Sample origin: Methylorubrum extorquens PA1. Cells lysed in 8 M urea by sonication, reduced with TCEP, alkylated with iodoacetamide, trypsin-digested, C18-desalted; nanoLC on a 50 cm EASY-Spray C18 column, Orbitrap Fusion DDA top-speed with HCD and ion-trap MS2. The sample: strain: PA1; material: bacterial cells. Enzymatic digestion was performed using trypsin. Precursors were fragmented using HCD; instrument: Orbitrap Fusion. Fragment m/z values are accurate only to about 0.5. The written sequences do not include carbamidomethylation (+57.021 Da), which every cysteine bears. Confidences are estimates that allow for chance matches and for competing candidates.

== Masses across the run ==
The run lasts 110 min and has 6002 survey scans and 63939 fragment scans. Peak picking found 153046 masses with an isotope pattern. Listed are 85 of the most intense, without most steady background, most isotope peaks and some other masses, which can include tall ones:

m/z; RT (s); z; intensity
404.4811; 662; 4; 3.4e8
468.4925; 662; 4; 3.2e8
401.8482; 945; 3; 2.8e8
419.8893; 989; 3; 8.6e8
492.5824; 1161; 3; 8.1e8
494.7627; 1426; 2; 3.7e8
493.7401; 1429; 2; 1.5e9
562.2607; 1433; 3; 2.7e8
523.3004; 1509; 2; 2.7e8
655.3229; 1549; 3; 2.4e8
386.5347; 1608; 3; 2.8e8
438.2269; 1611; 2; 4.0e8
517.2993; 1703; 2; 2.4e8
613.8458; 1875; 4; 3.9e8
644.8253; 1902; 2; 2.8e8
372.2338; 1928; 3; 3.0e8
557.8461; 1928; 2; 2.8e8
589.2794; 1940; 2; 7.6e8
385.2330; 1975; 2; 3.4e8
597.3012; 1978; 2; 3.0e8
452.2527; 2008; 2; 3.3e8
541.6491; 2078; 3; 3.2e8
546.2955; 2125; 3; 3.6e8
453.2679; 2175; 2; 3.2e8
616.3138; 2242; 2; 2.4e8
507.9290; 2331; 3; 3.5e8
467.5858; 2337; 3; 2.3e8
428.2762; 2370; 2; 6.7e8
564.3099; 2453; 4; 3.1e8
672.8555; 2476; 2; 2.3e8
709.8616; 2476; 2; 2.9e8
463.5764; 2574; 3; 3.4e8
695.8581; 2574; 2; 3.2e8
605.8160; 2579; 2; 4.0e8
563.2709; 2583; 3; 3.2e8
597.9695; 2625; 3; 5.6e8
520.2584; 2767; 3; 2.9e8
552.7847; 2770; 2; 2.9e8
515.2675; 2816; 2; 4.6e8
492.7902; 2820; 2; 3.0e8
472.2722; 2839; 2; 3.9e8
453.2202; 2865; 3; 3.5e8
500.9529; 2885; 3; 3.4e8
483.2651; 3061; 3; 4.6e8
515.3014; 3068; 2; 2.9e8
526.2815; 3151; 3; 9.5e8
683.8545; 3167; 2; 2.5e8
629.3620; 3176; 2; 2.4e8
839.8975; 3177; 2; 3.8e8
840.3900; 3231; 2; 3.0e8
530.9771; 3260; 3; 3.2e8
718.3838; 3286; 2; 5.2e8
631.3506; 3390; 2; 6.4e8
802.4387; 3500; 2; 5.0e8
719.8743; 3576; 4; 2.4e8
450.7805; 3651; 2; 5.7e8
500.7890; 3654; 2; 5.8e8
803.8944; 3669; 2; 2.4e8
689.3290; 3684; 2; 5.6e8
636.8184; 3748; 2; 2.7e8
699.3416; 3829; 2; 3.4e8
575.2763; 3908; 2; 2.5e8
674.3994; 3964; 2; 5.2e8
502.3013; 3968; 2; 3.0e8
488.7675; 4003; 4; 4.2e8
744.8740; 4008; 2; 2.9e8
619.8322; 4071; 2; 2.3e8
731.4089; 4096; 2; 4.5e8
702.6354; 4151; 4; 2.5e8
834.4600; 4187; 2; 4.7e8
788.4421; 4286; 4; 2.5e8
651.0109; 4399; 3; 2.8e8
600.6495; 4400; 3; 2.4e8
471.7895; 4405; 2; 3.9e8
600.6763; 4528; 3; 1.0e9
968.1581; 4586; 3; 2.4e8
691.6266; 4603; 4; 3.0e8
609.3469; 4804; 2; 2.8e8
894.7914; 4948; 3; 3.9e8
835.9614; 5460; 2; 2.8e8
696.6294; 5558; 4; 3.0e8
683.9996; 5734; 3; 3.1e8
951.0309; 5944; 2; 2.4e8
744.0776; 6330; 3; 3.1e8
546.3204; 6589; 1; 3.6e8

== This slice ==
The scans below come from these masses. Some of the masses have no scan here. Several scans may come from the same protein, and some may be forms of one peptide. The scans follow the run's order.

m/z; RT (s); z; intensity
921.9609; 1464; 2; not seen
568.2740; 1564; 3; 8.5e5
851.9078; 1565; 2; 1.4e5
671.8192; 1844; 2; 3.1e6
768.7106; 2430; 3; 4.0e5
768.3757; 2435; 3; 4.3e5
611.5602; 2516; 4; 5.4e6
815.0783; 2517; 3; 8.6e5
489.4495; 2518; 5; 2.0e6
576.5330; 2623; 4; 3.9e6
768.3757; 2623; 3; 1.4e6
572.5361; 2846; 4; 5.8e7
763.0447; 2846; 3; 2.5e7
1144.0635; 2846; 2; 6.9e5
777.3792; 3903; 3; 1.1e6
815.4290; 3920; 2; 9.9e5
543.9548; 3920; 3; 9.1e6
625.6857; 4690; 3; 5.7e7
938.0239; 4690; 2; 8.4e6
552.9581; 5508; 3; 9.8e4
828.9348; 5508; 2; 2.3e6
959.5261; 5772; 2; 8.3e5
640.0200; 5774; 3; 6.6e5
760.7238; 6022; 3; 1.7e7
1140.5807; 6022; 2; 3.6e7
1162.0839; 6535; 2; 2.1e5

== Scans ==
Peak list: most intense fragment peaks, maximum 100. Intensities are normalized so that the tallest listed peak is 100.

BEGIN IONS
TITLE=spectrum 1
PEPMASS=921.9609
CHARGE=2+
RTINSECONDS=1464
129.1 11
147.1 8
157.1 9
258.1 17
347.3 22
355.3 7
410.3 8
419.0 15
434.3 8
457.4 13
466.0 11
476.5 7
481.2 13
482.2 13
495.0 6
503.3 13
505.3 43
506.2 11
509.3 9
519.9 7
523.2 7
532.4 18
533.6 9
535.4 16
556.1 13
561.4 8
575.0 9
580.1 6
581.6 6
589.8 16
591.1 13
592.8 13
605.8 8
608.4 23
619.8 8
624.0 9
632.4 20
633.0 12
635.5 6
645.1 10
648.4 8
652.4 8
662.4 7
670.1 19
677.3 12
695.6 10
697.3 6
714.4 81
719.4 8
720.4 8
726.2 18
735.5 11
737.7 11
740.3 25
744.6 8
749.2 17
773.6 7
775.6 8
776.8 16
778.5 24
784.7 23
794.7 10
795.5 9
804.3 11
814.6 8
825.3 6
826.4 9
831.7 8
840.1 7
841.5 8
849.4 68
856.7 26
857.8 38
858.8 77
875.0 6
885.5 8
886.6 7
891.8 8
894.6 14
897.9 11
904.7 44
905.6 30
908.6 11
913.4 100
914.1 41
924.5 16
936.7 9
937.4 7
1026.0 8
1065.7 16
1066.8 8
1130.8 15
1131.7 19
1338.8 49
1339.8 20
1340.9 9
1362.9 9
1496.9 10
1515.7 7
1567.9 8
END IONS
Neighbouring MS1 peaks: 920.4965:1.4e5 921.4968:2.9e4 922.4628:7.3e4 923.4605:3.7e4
Fragment annotation: 147.1 (y1) | 347.3 (y3) | 505.3 (y5) | 677.3 (y7) | 849.4 (y9) | 936.7 (y10) | 482.2 (b4) | 794.7 (b8) | 1065.7 (b11) | 1338.8 (b14) | 670.1 (b14++) | 1496.9 (b16) | 1567.9 (b17) | 784.7 (b17++) | 258.1 (y2-H2O) | 535.4 (b5-H2O) | 129.1 (a1 or y1-H2O) | 778.5 (y8 or y17++) | 913.4 (p-H2O++) | 506.2 (y5 13C) | 1066.8 (b11 13C) | 1339.8 (b14 13C)
Top candidate: RMGHAGAIISATGDSAAEK [99%]
Source protein: Succinate--CoA ligase [ADP-forming] subunit alpha (mtkB, A0A1S1P988, Methylorubrum extorquens)

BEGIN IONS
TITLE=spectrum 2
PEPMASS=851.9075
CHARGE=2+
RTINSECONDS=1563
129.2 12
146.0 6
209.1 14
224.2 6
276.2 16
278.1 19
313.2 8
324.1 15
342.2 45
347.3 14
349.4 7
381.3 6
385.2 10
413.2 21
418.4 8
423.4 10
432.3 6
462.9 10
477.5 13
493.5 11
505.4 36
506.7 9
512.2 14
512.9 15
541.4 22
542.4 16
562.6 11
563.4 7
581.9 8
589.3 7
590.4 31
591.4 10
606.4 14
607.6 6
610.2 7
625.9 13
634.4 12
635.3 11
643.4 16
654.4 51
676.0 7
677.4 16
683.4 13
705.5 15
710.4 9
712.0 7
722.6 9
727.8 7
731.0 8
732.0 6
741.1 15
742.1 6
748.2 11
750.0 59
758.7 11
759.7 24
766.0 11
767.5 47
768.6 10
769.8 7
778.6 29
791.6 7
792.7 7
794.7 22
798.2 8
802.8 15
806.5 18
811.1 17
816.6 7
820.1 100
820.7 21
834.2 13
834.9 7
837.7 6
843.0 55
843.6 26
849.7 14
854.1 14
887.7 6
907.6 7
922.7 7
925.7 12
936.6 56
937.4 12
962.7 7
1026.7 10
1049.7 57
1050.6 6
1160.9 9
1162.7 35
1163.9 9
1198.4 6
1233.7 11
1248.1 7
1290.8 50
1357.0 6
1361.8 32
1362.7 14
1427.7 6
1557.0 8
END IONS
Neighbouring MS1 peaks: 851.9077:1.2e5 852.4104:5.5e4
Compared with scan 1, the neutral mass is about 140.11 Da lighter. Recurring here: scan 1's y3, y5, y7, y9 and y10. Shifted by that mass: scan 1's b4 to 342.2 (b3 here), b8 to 654.4 (b7 here), b11 to 925.7 (b10 here), b16 to 1357.0 (b15 here), b17 to 1427.7 (b16 here).
Fragment annotation: 276.2 (y2) | 347.3 (y3) | 418.4 (y4) | 505.4 (y5) | 677.4 (y7) | 849.7 (y9) | 936.6 (y10) | 1049.7 (y11) | 1162.7 (y12) | 581.9 (y12++) | 1233.7 (y13) | 1290.8 (y14) | 1361.8 (y15) | 750.0 (y16++) | 342.2 (b3) | 413.2 (b4) | 541.4 (b6) | 654.4 (b7) | 767.5 (b8) | 925.7 (b10) | 1026.7 (b11) | 1357.0 (b15) | 1427.7 (b16) | 1557.0 (b17) | 129.2 (y1-H2O) | 324.1 (b3-H2O) | 907.6 (b10-H2O) | 385.2 (a4) | 778.6 (y8 or y17++) | 843.0 (p-H2O++) | 768.6 (b8 13C) | 937.4 (y10 13C) | 1050.6 (y11 13C) | 1163.9 (y12 13C) | 1362.7 (y15 13C)
Top candidate: M(ox)GHAGAIISATGDSAAEK [98%]
Source protein: Succinate--CoA ligase [ADP-forming] subunit alpha (mtkB, A0A1S1P988, Methylorubrum extorquens)

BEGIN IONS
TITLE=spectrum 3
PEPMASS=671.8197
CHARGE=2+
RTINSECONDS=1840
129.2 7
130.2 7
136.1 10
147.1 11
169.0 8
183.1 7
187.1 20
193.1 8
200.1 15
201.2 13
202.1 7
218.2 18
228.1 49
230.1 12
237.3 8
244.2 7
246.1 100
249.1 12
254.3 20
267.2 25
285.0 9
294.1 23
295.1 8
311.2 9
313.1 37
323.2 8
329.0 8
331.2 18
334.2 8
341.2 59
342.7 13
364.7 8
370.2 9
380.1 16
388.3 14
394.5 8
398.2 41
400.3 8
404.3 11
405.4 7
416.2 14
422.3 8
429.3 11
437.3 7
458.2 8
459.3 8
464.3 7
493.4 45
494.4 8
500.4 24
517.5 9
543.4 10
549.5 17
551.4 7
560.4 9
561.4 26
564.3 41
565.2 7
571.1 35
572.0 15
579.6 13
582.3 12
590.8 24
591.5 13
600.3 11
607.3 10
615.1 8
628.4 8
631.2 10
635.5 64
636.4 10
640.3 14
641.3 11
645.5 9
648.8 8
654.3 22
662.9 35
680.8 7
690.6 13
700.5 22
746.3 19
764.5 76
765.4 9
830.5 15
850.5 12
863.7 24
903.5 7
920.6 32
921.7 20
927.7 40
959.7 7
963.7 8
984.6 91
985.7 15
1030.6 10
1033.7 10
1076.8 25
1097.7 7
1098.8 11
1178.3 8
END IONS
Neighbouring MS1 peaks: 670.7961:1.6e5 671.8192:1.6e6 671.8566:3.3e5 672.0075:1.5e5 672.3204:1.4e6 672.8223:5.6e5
Fragment annotation: 147.1 (y1) | 294.1 (y2) | 422.3 (y3) | 493.4 (y4) | 564.3 (y5) | 635.5 (y6) | 764.5 (y7) | 927.7 (y8) | 464.3 (y8++) | 984.6 (y9) | 1097.7 (y10) | 549.5 (y10++) | 628.4 (y12++) | 246.1 (b3) | 416.2 (b5) | 579.6 (b6) | 850.5 (b9) | 129.2 (y1-H2O) | 404.3 (y3-H2O) | 228.1 (b3-H2O) | 341.2 (b4-H2O) | 398.2 (b5-H2O) | 561.4 (b6-H2O) | 903.5 (b10-H2O) | 218.2 (a3) | 331.2 (a4) | 388.3 (a5) | 551.4 (a6) | 662.9 (p-H2O++) | 136.1 (imm Y) | 494.4 (y4 13C) | 565.2 (y5 13C) | 636.4 (y6 13C) | 765.4 (y7 13C) | 985.7 (y9 13C)
Top candidate: SGTLGYEAAAQM(ox)K [99%]
Source protein: Succinate--CoA ligase [ADP-forming] subunit alpha (mtkB, A0A1S1P988, Methylorubrum extorquens)

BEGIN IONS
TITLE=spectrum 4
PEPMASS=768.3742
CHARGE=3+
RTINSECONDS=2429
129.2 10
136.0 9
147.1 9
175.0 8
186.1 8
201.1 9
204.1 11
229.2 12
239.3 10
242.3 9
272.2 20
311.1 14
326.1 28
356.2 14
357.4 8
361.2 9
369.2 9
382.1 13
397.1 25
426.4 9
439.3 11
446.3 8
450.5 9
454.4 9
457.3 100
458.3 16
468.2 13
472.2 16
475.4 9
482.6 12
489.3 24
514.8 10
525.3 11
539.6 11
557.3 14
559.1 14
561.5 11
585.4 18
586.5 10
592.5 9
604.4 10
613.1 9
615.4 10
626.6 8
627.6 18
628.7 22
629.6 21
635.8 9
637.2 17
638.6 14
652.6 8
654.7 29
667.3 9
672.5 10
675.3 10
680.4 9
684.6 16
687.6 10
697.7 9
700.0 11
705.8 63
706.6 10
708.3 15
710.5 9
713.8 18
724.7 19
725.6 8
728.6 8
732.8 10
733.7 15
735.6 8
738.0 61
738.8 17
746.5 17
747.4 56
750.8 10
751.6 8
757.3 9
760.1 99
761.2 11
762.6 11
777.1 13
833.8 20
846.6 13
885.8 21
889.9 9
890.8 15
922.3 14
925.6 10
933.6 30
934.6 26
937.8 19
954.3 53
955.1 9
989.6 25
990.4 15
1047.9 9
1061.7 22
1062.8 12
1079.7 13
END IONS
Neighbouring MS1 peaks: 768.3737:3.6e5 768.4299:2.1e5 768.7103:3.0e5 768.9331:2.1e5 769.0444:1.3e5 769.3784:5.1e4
Fragment annotation: 175.0 (y1) | 733.7 (y14++) | 777.1 (y15++) | 889.9 (y17++) | 925.6 (y18++) | 954.3 (y19++) | 989.6 (y20++) | 705.8 (y21+++) | 326.1 (b3) | 397.1 (b4) | 446.3 (b10-H2O++) | 626.6 (b14-H2O++) | 525.3 (b6 or b12-H2O++)
Top candidate: MGHAGAIISATGDSAAEKAEIM(ox)R [99%]
Source protein: Succinate--CoA ligase [ADP-forming] subunit alpha (mtkB, A0A1S1P988, Methylorubrum extorquens)

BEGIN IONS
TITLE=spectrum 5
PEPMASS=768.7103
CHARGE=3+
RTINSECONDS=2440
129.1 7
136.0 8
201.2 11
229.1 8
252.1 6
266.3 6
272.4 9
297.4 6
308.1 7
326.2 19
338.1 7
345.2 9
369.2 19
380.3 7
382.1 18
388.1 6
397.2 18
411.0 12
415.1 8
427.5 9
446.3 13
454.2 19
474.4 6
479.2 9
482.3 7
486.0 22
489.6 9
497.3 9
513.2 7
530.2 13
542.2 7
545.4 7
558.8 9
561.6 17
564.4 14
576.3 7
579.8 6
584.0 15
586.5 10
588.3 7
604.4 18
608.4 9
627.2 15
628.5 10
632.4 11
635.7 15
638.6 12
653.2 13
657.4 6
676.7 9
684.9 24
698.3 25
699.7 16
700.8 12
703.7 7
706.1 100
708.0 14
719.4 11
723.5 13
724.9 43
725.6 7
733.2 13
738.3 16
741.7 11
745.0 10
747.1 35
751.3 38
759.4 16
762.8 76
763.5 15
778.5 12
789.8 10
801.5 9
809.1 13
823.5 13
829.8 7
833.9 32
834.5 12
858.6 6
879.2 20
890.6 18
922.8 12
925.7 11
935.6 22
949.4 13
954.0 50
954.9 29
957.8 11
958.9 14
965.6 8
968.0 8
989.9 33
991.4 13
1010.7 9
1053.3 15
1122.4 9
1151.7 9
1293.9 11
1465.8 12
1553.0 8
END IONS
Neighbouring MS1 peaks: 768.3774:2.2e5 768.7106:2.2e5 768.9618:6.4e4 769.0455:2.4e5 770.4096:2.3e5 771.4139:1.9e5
Fragment annotation: 564.4 (y4) | 763.5 (y6) | 482.3 (y8++) | 1293.9 (y12) | 1465.8 (y14) | 489.6 (y14+++) | 833.9 (y16++) | 925.7 (y18++) | 954.0 (y19++) | 989.9 (y20++) | 724.9 (y22+++) | 326.2 (b3) | 397.2 (b4) | 454.2 (b5) | 751.3 (b8) | 1010.7 (b11) | 635.7 (b14++) | 308.1 (b3-H2O) | 638.6 (y12-H2O++ or b7) | 706.1 (y21+++ or b16++) | 762.8 (p-H2O+++)
Top candidate: MGHAGAIISATGDSAAEKAEIM(ox)R via the M+1 peak [99%]
Source protein: Succinate--CoA ligase [ADP-forming] subunit alpha (mtkB, A0A1S1P988, Methylorubrum extorquens)

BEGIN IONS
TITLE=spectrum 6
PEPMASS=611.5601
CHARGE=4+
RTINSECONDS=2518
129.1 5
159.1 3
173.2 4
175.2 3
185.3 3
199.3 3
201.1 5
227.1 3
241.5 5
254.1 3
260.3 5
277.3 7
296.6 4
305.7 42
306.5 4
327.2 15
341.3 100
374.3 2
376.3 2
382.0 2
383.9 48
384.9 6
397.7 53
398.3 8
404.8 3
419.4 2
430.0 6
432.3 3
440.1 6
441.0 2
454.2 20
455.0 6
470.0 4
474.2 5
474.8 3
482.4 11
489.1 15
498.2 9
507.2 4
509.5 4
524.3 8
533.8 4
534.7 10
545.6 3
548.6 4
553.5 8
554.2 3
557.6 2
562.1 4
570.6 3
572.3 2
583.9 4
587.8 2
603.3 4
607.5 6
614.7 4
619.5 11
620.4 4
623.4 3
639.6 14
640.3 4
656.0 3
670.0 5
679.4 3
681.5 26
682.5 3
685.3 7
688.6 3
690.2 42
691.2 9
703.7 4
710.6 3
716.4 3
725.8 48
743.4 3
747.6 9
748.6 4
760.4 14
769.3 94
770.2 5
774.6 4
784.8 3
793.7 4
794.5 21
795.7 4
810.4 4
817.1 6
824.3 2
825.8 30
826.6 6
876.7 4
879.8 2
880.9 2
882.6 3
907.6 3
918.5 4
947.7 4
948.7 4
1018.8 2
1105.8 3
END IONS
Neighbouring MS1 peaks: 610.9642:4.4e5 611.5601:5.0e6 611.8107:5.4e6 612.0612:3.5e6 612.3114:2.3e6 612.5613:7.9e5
Compared with scan 1, this peptide measures about 600.30 Da heavier. Shared peaks include scan 1's b4 and b8. Moved by the same mass: that scan's y1 to 747.6 (y6 here), y3 to 947.7 (y8 here), y5 to 1105.8 (y10 here).
Fragment annotation: 419.4 (y3) | 619.5 (y5) | 747.6 (y6) | 947.7 (y8) | 1105.8 (y10) | 639.6 (y12++) | 690.2 (y13++) | 725.8 (y14++) | 769.3 (y15++) | 825.8 (y16++) | 482.4 (b4) | 553.5 (b5) | 305.7 (b6++) | 681.5 (b7) | 341.3 (b7++) | 794.5 (b8) | 397.7 (b8++) | 907.6 (b9) | 498.2 (b10++) | 327.2 (b3-H2O) | 489.1 (b10-H2O++) | 620.4 (y5 13C) | 682.5 (b7 13C) | 748.6 (y6 13C)
Top candidate: RMGHAGAIISATGDSAAEKAEIMR [99%]
Source protein: Succinate--CoA ligase [ADP-forming] subunit alpha (mtkB, A0A1S1P988, Methylorubrum extorquens)

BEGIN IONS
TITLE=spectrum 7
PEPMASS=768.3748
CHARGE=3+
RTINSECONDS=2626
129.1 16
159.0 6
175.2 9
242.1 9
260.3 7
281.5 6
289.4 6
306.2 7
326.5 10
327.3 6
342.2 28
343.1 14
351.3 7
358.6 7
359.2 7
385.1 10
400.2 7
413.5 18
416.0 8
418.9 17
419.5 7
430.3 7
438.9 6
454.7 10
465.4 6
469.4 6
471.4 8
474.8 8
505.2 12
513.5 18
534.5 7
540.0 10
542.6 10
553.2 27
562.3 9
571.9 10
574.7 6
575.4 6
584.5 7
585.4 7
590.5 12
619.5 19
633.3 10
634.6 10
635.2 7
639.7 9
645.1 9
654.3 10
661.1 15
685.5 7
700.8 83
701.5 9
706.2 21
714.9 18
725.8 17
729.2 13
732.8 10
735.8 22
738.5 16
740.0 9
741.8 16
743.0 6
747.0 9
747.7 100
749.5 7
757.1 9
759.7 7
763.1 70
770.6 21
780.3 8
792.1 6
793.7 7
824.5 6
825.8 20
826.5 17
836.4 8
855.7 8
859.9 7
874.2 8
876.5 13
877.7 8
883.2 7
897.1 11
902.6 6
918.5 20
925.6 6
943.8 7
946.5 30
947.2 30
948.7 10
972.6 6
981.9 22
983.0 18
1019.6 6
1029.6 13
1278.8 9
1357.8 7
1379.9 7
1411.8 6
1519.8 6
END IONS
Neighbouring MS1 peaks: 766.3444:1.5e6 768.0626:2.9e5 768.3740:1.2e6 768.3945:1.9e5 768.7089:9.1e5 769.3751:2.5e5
Relative to scan 2, this peptide measures about 600.30 Da heavier. Shared peaks include that scan's b3, b4, b7 and b10. Moved by the same mass: scan 2's y2 to 876.5 (y7 here), y3 to 947.2 (y8 here).
Fragment annotation: 175.2 (y1) | 306.2 (y2) | 419.5 (y3) | 619.5 (y5) | 747.7 (y6) | 876.5 (y7) | 438.9 (y7++) | 947.2 (y8) | 639.7 (y12++) | 725.8 (y14++) | 825.8 (y16++) | 981.9 (y20++) | 700.8 (y21+++) | 342.2 (b3) | 413.5 (b4) | 654.3 (b7) | 925.6 (b10) | 542.6 (b12++) | 749.5 (b8-H2O) | 505.2 (b11-H2O++) | 634.6 (b14-H2O++) | 826.5 (a9) | 877.7 (y7 13C)
Top candidate: M(ox)GHAGAIISATGDSAAEKAEIMR [99%]
Source protein: Succinate--CoA ligase [ADP-forming] subunit alpha (mtkB, A0A1S1P988, Methylorubrum extorquens)

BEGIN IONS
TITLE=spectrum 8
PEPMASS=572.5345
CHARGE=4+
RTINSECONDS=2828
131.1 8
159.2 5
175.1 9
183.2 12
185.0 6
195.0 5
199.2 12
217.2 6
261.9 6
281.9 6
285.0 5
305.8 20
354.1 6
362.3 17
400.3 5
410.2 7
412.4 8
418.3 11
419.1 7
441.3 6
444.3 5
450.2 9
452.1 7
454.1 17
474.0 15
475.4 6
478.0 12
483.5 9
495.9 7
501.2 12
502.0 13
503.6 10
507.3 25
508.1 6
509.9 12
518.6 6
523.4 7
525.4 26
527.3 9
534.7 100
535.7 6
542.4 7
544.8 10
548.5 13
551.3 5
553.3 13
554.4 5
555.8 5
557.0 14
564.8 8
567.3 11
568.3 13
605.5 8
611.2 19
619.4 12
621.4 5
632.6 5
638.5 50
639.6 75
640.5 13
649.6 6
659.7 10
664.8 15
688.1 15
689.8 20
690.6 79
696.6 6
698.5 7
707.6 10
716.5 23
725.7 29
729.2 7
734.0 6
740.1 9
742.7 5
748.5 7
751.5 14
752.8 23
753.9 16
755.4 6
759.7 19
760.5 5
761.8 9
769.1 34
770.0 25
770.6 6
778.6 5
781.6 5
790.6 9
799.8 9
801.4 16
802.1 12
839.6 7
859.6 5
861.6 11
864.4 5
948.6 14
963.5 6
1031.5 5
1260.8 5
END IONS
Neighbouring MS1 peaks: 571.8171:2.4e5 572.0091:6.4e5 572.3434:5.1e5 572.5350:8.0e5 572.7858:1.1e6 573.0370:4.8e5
Compared with scan 4, this peptide measures about 15.99 Da lighter. Recurring here: that scan's y1. Shifted by that mass, divided by the ion's charge: scan 4's y14++ to 725.7, y15++ to 769.1.
Fragment annotation: 175.1 (y1) | 548.5 (y4) | 619.4 (y5) | 509.9 (y9++) | 611.2 (y11++) | 639.6 (y12++) | 689.8 (y13++) | 725.7 (y14++) | 769.1 (y15++) | 199.2 (b4++) | 525.4 (b6) | 638.5 (b7) | 751.5 (b8) | 534.7 (b12++) | 859.6 (y7-NH3) | 861.6 (b19-H2O++) | 507.3 (b6-H2O or y15-H2O+++) | 568.3 (p-H2O++++)
Top candidate: MGHAGAIISATGDSAAEKAEIMR [99%]
Source protein: Succinate--CoA ligase [ADP-forming] subunit alpha (mtkB, A0A1S1P988, Methylorubrum extorquens)

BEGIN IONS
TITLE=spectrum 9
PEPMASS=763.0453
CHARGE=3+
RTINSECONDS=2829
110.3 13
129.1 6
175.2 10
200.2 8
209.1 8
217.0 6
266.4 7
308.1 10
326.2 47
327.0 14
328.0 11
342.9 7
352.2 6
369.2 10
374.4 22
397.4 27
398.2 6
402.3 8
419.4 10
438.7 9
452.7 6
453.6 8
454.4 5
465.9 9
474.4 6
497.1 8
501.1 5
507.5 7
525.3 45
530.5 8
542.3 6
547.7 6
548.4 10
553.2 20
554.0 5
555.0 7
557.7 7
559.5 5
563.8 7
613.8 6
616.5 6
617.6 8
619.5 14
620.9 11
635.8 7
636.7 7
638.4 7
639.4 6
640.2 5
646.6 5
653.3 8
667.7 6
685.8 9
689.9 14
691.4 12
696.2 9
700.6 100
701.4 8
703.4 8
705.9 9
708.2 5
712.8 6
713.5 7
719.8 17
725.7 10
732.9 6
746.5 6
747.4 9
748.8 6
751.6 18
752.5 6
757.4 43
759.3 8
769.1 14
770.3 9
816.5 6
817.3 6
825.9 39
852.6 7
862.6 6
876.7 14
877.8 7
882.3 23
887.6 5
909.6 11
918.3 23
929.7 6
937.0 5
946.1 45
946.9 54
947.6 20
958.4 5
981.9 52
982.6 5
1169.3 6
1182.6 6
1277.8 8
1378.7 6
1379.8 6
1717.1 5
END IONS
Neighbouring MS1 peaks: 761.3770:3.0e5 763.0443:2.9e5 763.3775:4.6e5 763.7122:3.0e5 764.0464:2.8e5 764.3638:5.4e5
Same neutral mass as scan 8, in a different charge state and at about the same time. Shared peaks include scan 8's b7, b8, y1, y4, y5, y13++, y14++ and y15++.
Fragment annotation: 175.2 (y1) | 419.4 (y3) | 548.4 (y4) | 619.5 (y5) | 747.4 (y6) | 374.4 (y6++) | 876.7 (y7) | 947.6 (y8) | 474.4 (y8++) | 1277.8 (y12) | 1378.7 (y13) | 689.9 (y13++) | 725.7 (y14++) | 769.1 (y15++) | 825.9 (y16++) | 882.3 (y17++) | 946.1 (y19++) | 981.9 (y20++) | 700.6 (y21+++) | 719.8 (y22+++) | 326.2 (b3) | 397.4 (b4) | 525.3 (b6) | 638.4 (b7) | 751.6 (b8) | 909.6 (b10) | 1182.6 (b13) | 402.3 (y3-NH3) | 530.5 (y4-H2O) | 816.5 (y16-H2O++) | 497.1 (b11-H2O++) | 757.4 (p-H2O+++) | 110.3 (imm H) | 398.2 (b4 13C) | 752.5 (b8 13C) | 877.8 (y7 13C) | 1379.8 (y13 13C)
Top candidate: MGHAGAIISATGDSAAEKAEIMR [99%]
Source protein: Succinate--CoA ligase [ADP-forming] subunit alpha (mtkB, A0A1S1P988, Methylorubrum extorquens)

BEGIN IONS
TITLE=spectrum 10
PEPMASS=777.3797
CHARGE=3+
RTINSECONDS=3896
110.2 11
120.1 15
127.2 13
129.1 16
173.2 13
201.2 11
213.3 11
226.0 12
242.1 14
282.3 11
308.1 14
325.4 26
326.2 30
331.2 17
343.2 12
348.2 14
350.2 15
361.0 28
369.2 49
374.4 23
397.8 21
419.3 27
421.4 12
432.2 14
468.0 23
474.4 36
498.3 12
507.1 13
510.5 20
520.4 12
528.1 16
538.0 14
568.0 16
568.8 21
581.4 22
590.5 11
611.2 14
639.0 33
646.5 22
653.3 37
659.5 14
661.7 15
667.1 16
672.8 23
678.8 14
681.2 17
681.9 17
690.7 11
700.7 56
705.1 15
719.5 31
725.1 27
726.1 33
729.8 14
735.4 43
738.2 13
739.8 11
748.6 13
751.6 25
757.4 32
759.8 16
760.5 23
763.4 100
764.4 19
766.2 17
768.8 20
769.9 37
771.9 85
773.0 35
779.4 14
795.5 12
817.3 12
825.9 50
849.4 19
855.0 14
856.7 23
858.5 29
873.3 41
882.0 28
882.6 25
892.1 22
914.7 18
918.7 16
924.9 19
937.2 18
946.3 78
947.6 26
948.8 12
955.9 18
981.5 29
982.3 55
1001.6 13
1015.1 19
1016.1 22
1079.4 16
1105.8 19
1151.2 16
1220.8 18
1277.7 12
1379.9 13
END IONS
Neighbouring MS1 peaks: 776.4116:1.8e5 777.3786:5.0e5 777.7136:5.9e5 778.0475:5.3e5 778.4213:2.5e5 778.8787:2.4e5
Relative to scan 9, this peptide measures about 43.00 Da heavier. The peaks in common include that scan's y8++, y12, y15++, y16++, y17++, y19++, y20++ and y21+++. Shifted by that mass: that scan's b3 to 369.2, b7 to 681.2.
Fragment annotation: 419.3 (y3) | 374.4 (y6++) | 474.4 (y8++) | 1220.8 (y11) | 611.2 (y11++) | 1277.7 (y12) | 639.0 (y12++) | 768.8 (y15++) | 825.9 (y16++) | 882.0 (y17++) | 946.3 (y19++) | 981.5 (y20++) | 700.7 (y21+++) | 369.2 (b3) | 681.2 (b7) | 397.8 (b8++) | 856.7 (b18++) | 892.1 (b19++) | 1001.6 (y9-NH3) | 719.5 (y22+++ or b22+++) | 947.6 (y8 or b20-H2O++) | 110.2 (imm H)
Top candidate: (carb)-MGHAGAIISATGDSAAEKAEIMR [60%]; alternatively something else [40%]
Source protein: Succinate--CoA ligase [ADP-forming] subunit alpha (mtkB, A0A1S1P988, Methylorubrum extorquens), if the peptide is right

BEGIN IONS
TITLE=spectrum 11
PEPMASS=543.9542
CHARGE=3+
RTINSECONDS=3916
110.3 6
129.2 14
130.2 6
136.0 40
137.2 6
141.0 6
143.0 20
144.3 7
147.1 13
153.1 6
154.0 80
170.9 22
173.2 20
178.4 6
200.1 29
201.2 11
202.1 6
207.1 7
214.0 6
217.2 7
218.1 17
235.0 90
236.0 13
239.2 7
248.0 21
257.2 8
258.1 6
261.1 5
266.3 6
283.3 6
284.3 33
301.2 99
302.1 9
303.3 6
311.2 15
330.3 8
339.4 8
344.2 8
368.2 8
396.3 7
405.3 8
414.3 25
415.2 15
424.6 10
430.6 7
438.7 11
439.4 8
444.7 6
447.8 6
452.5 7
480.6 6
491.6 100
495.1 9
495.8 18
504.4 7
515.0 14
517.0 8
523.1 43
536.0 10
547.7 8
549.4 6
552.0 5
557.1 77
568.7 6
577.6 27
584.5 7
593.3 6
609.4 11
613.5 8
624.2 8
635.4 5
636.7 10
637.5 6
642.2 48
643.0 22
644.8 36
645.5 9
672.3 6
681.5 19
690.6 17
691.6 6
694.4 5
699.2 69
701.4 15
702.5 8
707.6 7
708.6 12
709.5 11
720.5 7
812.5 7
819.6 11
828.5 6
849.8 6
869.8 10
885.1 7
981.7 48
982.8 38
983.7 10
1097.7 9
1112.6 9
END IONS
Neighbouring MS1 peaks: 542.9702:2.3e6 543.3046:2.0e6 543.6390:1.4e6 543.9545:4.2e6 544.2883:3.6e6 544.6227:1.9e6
Fragment annotation: 147.1 (y1) | 301.2 (y3) | 577.6 (y5) | 690.6 (y6) | 981.7 (y9) | 491.6 (y9++) | 1112.6 (y10) | 557.1 (y10++) | 613.5 (y11++) | 642.2 (y12++) | 235.0 (b2) | 405.3 (b4) | 129.2 (y1-H2O) | 283.3 (y3-H2O) | 284.3 (y3-NH3) | 396.3 (y4-H2O) | 217.2 (b2-H2O) | 330.3 (b3-H2O) | 414.3 (y4 or y7++) | 110.3 (imm H) | 136.0 (imm Y) | 691.6 (y6 13C) | 982.8 (y9 13C)
Top candidate: SM(ox)LGIMPGHIYLPGK [99%]
Source protein: Succinate--CoA ligase [ADP-forming] subunit alpha (mtkB, A0A1S1P988, Methylorubrum extorquens)

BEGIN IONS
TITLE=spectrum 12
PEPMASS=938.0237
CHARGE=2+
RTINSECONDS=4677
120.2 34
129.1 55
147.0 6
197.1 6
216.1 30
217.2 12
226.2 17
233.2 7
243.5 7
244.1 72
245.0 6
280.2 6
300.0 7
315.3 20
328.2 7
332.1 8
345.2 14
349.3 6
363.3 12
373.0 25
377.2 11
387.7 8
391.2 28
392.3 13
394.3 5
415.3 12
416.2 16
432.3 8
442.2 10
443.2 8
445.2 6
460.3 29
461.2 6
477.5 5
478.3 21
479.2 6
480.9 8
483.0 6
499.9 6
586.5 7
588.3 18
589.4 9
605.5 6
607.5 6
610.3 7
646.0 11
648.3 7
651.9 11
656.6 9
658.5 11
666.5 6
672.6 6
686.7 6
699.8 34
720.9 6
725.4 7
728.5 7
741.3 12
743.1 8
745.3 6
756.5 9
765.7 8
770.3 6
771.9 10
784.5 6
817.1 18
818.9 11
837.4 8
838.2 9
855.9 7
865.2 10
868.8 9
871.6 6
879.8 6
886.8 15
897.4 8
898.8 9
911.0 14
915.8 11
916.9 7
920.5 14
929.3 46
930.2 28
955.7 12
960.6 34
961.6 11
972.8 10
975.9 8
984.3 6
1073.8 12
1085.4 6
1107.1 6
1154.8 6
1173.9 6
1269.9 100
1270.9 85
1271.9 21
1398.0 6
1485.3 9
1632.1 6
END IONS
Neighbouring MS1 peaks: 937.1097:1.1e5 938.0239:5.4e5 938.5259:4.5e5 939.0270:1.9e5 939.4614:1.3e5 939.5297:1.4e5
Fragment annotation: 147.0 (y1) | 315.3 (y3) | 416.2 (y4) | 586.5 (y6) | 756.5 (y8) | 960.6 (y10) | 480.9 (y10++) | 1073.8 (y11) | 1269.9 (y13) | 1398.0 (y14) | 699.8 (y14++) | 743.1 (y15++) | 391.2 (b3) | 478.3 (b4) | 129.1 (y1-H2O) | 1154.8 (y12-H2O) | 460.3 (b4-H2O) | 588.3 (b5-H2O) | 784.5 (b7-H2O) | 897.4 (b8-H2O) | 216.1 (a2) | 363.3 (a3) | 226.2 (b2-H2O or y2-H2O) | 244.1 (b2 or y2) | 929.3 (p-H2O++) | 120.2 (imm F) | 479.2 (b4 13C) | 961.6 (y10 13C) | 1270.9 (y13 13C)
Top candidate: ENFSKPVIGFVAGLTAPK [99%]
Source protein: Succinate--CoA ligase [ADP-forming] subunit alpha (mtkB, A0A1S1P988, Methylorubrum extorquens)

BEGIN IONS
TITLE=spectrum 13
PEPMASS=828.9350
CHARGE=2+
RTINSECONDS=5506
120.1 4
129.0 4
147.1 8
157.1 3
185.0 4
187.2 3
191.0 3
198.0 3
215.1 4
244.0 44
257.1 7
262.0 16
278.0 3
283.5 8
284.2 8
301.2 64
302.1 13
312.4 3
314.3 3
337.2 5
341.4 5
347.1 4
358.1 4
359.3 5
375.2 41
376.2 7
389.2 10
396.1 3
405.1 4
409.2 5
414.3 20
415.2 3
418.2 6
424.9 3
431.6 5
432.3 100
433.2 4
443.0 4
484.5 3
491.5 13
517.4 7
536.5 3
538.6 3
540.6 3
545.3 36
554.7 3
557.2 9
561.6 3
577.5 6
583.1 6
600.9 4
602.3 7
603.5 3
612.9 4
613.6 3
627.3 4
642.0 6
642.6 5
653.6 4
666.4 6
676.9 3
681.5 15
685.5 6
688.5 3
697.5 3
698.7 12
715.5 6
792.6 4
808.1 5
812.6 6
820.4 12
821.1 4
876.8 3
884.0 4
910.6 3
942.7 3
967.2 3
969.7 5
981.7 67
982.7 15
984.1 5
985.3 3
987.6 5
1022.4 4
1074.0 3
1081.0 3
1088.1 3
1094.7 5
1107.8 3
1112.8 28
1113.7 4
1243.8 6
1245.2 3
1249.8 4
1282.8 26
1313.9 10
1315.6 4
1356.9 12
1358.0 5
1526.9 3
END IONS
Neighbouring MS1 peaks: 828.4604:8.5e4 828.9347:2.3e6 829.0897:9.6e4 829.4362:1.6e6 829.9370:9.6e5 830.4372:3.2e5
Compared with scan 11, this peptide measures about 27.01 Da heavier. Shared peaks include scan 11's y1, y3, y5, y9, y9++, y10 and y10++. Moved by the same mass: that scan's b2 to 262.0, b4 to 432.3.
Fragment annotation: 147.1 (y1) | 301.2 (y3) | 577.5 (y5) | 981.7 (y9) | 491.5 (y9++) | 1112.8 (y10) | 557.2 (y10++) | 1282.8 (y12) | 698.7 (y13++) | 1526.9 (y14) | 262.0 (b2) | 375.2 (b3) | 432.3 (b4) | 545.3 (b5) | 1243.8 (b11) | 1356.9 (b12) | 129.0 (y1-H2O) | 187.2 (y2-NH3) | 284.2 (y3-NH3) | 244.0 (b2-H2O) | 347.1 (a3) | 517.4 (a5) | 414.3 (y4 or b4-H2O) | 376.2 (b3 13C) | 433.2 (b4 13C) | 982.7 (y9 13C) | 1113.7 (y10 13C) | 1358.0 (b12 13C)
Top candidate: (carb)-SMLGIMPGHIYLPGK [90%]
Source protein: Succinate--CoA ligase [ADP-forming] subunit alpha (mtkB, A0A1S1P988, Methylorubrum extorquens)

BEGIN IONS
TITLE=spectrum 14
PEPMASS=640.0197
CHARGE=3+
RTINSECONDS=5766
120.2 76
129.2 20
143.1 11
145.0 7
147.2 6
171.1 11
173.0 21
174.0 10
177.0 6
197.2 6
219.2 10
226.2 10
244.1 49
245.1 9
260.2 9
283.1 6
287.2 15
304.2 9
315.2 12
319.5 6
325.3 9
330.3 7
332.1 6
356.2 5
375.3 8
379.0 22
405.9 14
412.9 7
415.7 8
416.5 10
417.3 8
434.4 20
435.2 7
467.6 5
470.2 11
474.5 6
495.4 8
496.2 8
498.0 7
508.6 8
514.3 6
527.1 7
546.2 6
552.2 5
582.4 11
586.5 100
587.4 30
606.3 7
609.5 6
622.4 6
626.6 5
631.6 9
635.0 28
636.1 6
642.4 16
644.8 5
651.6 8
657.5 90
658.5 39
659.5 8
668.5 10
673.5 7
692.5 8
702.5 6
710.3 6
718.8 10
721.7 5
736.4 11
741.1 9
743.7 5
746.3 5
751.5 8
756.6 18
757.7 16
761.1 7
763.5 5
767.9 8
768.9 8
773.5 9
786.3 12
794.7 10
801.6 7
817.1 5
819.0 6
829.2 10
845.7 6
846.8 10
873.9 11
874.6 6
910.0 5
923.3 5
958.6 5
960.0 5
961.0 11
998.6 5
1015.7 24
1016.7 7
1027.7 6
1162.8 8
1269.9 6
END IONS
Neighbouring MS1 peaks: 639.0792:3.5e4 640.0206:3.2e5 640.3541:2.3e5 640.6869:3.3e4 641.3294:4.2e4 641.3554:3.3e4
Against scan 12, this peptide measures about 43.00 Da heavier. Recurring here: that scan's y1, y3, y4, y6, y8 and y13. Moved by the same mass: scan 12's b3 to 434.4.
Fragment annotation: 147.2 (y1) | 244.1 (y2) | 315.2 (y3) | 416.5 (y4) | 586.5 (y6) | 657.5 (y7) | 756.6 (y8) | 379.0 (y8++) | 1269.9 (y13) | 873.9 (y17++) | 173.0 (b1) | 287.2 (b2) | 434.4 (b3) | 325.3 (b5++) | 746.3 (b6) | 845.7 (b7) | 958.6 (b8) | 1015.7 (b9) | 1162.8 (b10) | 631.6 (b11++) | 129.2 (y1-H2O) | 226.2 (y2-H2O) | 829.2 (b16-H2O++) | 120.2 (imm F) | 587.4 (y6 13C) | 658.5 (y7 13C) | 1016.7 (b9 13C)
Top candidate: (carb)-ENFSKPVIGFVAGLTAPK [90%]
Source protein: Succinate--CoA ligase [ADP-forming] subunit alpha (mtkB, A0A1S1P988, Methylorubrum extorquens)

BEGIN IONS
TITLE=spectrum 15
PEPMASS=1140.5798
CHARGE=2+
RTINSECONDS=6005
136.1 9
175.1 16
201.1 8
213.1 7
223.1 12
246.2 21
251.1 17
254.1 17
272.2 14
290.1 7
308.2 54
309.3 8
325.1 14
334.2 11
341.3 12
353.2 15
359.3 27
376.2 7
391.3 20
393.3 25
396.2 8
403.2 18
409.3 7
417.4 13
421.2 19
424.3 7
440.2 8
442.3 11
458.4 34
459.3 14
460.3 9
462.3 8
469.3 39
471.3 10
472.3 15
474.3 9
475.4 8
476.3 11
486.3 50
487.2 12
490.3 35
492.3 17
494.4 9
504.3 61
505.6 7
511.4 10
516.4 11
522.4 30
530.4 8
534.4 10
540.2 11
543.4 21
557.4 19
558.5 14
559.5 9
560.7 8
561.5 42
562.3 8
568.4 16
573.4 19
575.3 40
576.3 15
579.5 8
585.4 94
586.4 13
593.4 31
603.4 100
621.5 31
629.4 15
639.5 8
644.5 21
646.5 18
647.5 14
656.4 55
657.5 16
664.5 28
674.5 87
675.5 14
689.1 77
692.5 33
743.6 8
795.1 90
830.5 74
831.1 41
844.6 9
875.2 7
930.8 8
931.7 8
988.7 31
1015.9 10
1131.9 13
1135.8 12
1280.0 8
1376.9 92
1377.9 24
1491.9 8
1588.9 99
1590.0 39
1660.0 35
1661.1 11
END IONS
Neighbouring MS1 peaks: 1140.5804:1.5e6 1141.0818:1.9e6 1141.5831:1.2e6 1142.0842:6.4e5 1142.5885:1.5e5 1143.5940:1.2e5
Fragment annotation: 175.1 (y1) | 246.2 (y2) | 359.3 (y3) | 458.4 (y4) | 573.4 (y5) | 644.5 (y6) | 743.6 (y7) | 844.6 (y8) | 931.7 (y9) | 988.7 (y10) | 1135.8 (y11) | 568.4 (y11++) | 1376.9 (y14) | 689.1 (y14++) | 1491.9 (y15) | 1588.9 (y16) | 795.1 (y16++) | 1660.0 (y17) | 830.5 (y17++) | 930.8 (y19++) | 1015.9 (y21++) | 308.2 (b3) | 421.2 (b4) | 522.4 (b5) | 621.5 (b6) | 692.5 (b7) | 341.3 (y3-H2O) | 290.1 (b3-H2O) | 504.3 (b5-H2O) | 603.4 (b6-H2O) | 674.5 (b7-H2O) | 393.3 (a4) | 494.4 (a5) | 593.4 (a6) | 664.5 (a7) | 1131.9 (p-H2O++) | 136.1 (imm Y) | 459.3 (y4 13C) | 675.5 (b7-H2O 13C) | 1377.9 (y14 13C) | 1590.0 (y16 13C) | 1661.1 (y17 13C)
Top candidate: SYGLTVAPDPGSFGSTVADVLAR [99%]
Source protein: Succinate--CoA ligase [ADP-forming] subunit alpha (mtkB, A0A1S1P988, Methylorubrum extorquens)

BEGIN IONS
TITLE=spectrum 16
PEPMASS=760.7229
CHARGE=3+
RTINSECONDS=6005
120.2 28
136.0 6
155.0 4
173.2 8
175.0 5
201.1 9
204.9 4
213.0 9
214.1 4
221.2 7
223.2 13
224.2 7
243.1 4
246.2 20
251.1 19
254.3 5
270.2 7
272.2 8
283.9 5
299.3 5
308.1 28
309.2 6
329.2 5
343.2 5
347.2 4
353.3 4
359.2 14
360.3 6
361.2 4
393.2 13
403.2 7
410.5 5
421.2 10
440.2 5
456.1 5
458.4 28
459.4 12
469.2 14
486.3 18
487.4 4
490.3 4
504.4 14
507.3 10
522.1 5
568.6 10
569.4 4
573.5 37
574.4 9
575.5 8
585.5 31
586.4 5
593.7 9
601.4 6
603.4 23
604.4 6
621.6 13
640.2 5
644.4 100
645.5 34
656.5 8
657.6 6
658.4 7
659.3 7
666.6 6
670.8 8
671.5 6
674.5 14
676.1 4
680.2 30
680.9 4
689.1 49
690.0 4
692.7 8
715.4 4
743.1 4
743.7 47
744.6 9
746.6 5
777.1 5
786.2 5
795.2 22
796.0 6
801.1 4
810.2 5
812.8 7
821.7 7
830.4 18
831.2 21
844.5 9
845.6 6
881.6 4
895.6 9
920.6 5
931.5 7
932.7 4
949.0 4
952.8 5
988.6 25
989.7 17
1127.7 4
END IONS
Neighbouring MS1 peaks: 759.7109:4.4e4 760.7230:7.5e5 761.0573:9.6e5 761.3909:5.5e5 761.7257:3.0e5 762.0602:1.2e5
Same neutral mass as scan 15, at another charge and at about the same time. The peaks in common include scan 15's y7, y8, y9, y10, y11++, y14++, y16++ and y17++.
Fragment annotation: 246.2 (y2) | 359.2 (y3) | 458.4 (y4) | 644.4 (y6) | 743.7 (y7) | 844.5 (y8) | 931.5 (y9) | 988.6 (y10) | 568.6 (y11++) | 689.1 (y14++) | 746.6 (y15++) | 795.2 (y16++) | 830.4 (y17++) | 251.1 (b2) | 308.1 (b3) | 421.2 (b4) | 403.2 (b4-H2O) | 504.4 (b5-H2O) | 674.5 (b7-H2O) | 223.2 (a2) | 393.2 (a4) | 573.5 (y5 or b12++) | 120.2 (imm F) | 136.0 (imm Y) | 459.4 (y4 13C) | 645.5 (y6 13C) | 744.6 (y7 13C) | 989.7 (y10 13C)
Top candidate: SYGLTVAPDPGSFGSTVADVLAR [99%]
Source protein: Succinate--CoA ligase [ADP-forming] subunit alpha (mtkB, A0A1S1P988, Methylorubrum extorquens)

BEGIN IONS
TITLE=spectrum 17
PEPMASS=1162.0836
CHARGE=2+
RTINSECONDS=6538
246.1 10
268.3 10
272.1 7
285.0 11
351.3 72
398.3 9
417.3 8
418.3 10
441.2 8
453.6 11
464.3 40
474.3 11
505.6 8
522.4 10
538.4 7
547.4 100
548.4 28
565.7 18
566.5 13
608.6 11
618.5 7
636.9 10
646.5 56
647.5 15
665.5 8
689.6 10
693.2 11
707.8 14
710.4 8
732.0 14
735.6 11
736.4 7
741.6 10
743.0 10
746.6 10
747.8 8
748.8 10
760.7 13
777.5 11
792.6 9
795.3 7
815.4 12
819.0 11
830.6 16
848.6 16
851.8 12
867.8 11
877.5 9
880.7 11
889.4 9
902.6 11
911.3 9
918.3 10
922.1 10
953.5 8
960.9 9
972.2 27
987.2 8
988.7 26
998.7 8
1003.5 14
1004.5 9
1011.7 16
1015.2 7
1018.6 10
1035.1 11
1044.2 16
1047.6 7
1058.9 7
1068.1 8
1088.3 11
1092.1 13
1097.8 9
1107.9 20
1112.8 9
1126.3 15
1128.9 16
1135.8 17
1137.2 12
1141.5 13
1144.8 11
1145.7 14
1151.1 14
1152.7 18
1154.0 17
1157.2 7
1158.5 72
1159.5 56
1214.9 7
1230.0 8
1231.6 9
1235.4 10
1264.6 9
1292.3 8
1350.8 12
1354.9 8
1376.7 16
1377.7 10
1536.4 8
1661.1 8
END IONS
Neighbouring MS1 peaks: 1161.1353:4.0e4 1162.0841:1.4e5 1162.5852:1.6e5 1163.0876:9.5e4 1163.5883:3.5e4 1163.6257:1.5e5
Compared with scan 16, this peptide measures about 43.01 Da heavier. Recurring here: that scan's y2, y10, y15++, y16++ and y17++. Moved by the same mass: scan 16's b3 to 351.3, b4 to 464.3.
Fragment annotation: 246.1 (y2) | 988.7 (y10) | 1135.8 (y11) | 1376.7 (y14) | 746.6 (y15++) | 795.3 (y16++) | 830.6 (y17++) | 987.2 (y20++) | 351.3 (b3) | 464.3 (b4) | 735.6 (b7) | 547.4 (b5-H2O) | 646.5 (b6-H2O) | 548.4 (b5-H2O 13C) | 647.5 (b6-H2O 13C) | 1377.7 (y14 13C)
Top candidate: (carb)-SYGLTVAPDPGSFGSTVADVLAR [90%]
Source protein: Succinate--CoA ligase [ADP-forming] subunit alpha (mtkB, A0A1S1P988, Methylorubrum extorquens)

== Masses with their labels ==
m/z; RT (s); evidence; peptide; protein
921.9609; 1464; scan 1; RMGHAGAIISATGDSAAEK; mtkB
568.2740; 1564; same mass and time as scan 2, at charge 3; M(ox)GHAGAIISATGDSAAEK; mtkB
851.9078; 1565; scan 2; M(ox)GHAGAIISATGDSAAEK; mtkB
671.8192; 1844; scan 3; SGTLGYEAAAQM(ox)K; mtkB
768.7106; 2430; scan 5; MGHAGAIISATGDSAAEKAEIM(ox)R via the M+1 peak; mtkB
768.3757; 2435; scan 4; MGHAGAIISATGDSAAEKAEIM(ox)R; mtkB
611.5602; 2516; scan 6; RMGHAGAIISATGDSAAEKAEIMR; mtkB
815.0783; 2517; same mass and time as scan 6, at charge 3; RMGHAGAIISATGDSAAEKAEIMR; mtkB
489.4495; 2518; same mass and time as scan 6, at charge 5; RMGHAGAIISATGDSAAEKAEIMR; mtkB
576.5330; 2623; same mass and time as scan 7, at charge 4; M(ox)GHAGAIISATGDSAAEKAEIMR; mtkB
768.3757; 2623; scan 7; M(ox)GHAGAIISATGDSAAEKAEIMR; mtkB
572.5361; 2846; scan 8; MGHAGAIISATGDSAAEKAEIMR; mtkB
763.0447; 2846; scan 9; MGHAGAIISATGDSAAEKAEIMR; mtkB
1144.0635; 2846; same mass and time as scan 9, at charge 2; MGHAGAIISATGDSAAEKAEIMR; mtkB
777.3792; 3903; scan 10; (carb)-MGHAGAIISATGDSAAEKAEIMR (uncertain); mtkB, if the peptide is right
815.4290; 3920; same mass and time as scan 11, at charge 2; SM(ox)LGIMPGHIYLPGK; mtkB
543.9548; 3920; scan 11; SM(ox)LGIMPGHIYLPGK; mtkB
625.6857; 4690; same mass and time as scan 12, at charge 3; ENFSKPVIGFVAGLTAPK; mtkB
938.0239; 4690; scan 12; ENFSKPVIGFVAGLTAPK; mtkB
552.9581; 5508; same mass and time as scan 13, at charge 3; (carb)-SMLGIMPGHIYLPGK; mtkB
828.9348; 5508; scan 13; (carb)-SMLGIMPGHIYLPGK; mtkB
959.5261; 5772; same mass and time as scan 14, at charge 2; (carb)-ENFSKPVIGFVAGLTAPK; mtkB
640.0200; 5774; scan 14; (carb)-ENFSKPVIGFVAGLTAPK; mtkB
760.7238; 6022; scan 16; SYGLTVAPDPGSFGSTVADVLAR; mtkB
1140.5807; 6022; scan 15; SYGLTVAPDPGSFGSTVADVLAR; mtkB
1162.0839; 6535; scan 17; (carb)-SYGLTVAPDPGSFGSTVADVLAR; mtkB

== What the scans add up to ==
- Scans 1, 2, 3, 4, 5, 6, 7, 8, 9, 11, 12, 13, 14, 15, 16 and 17: 8 peptides of Succinate--CoA ligase [ADP-forming] subunit alpha (mtkB, A0A1S1P988, Methylorubrum extorquens). These scans cover residues 137-151, 158-170, 228-245 and 248-294 of its 296 residues. Scan 10 may belong here too.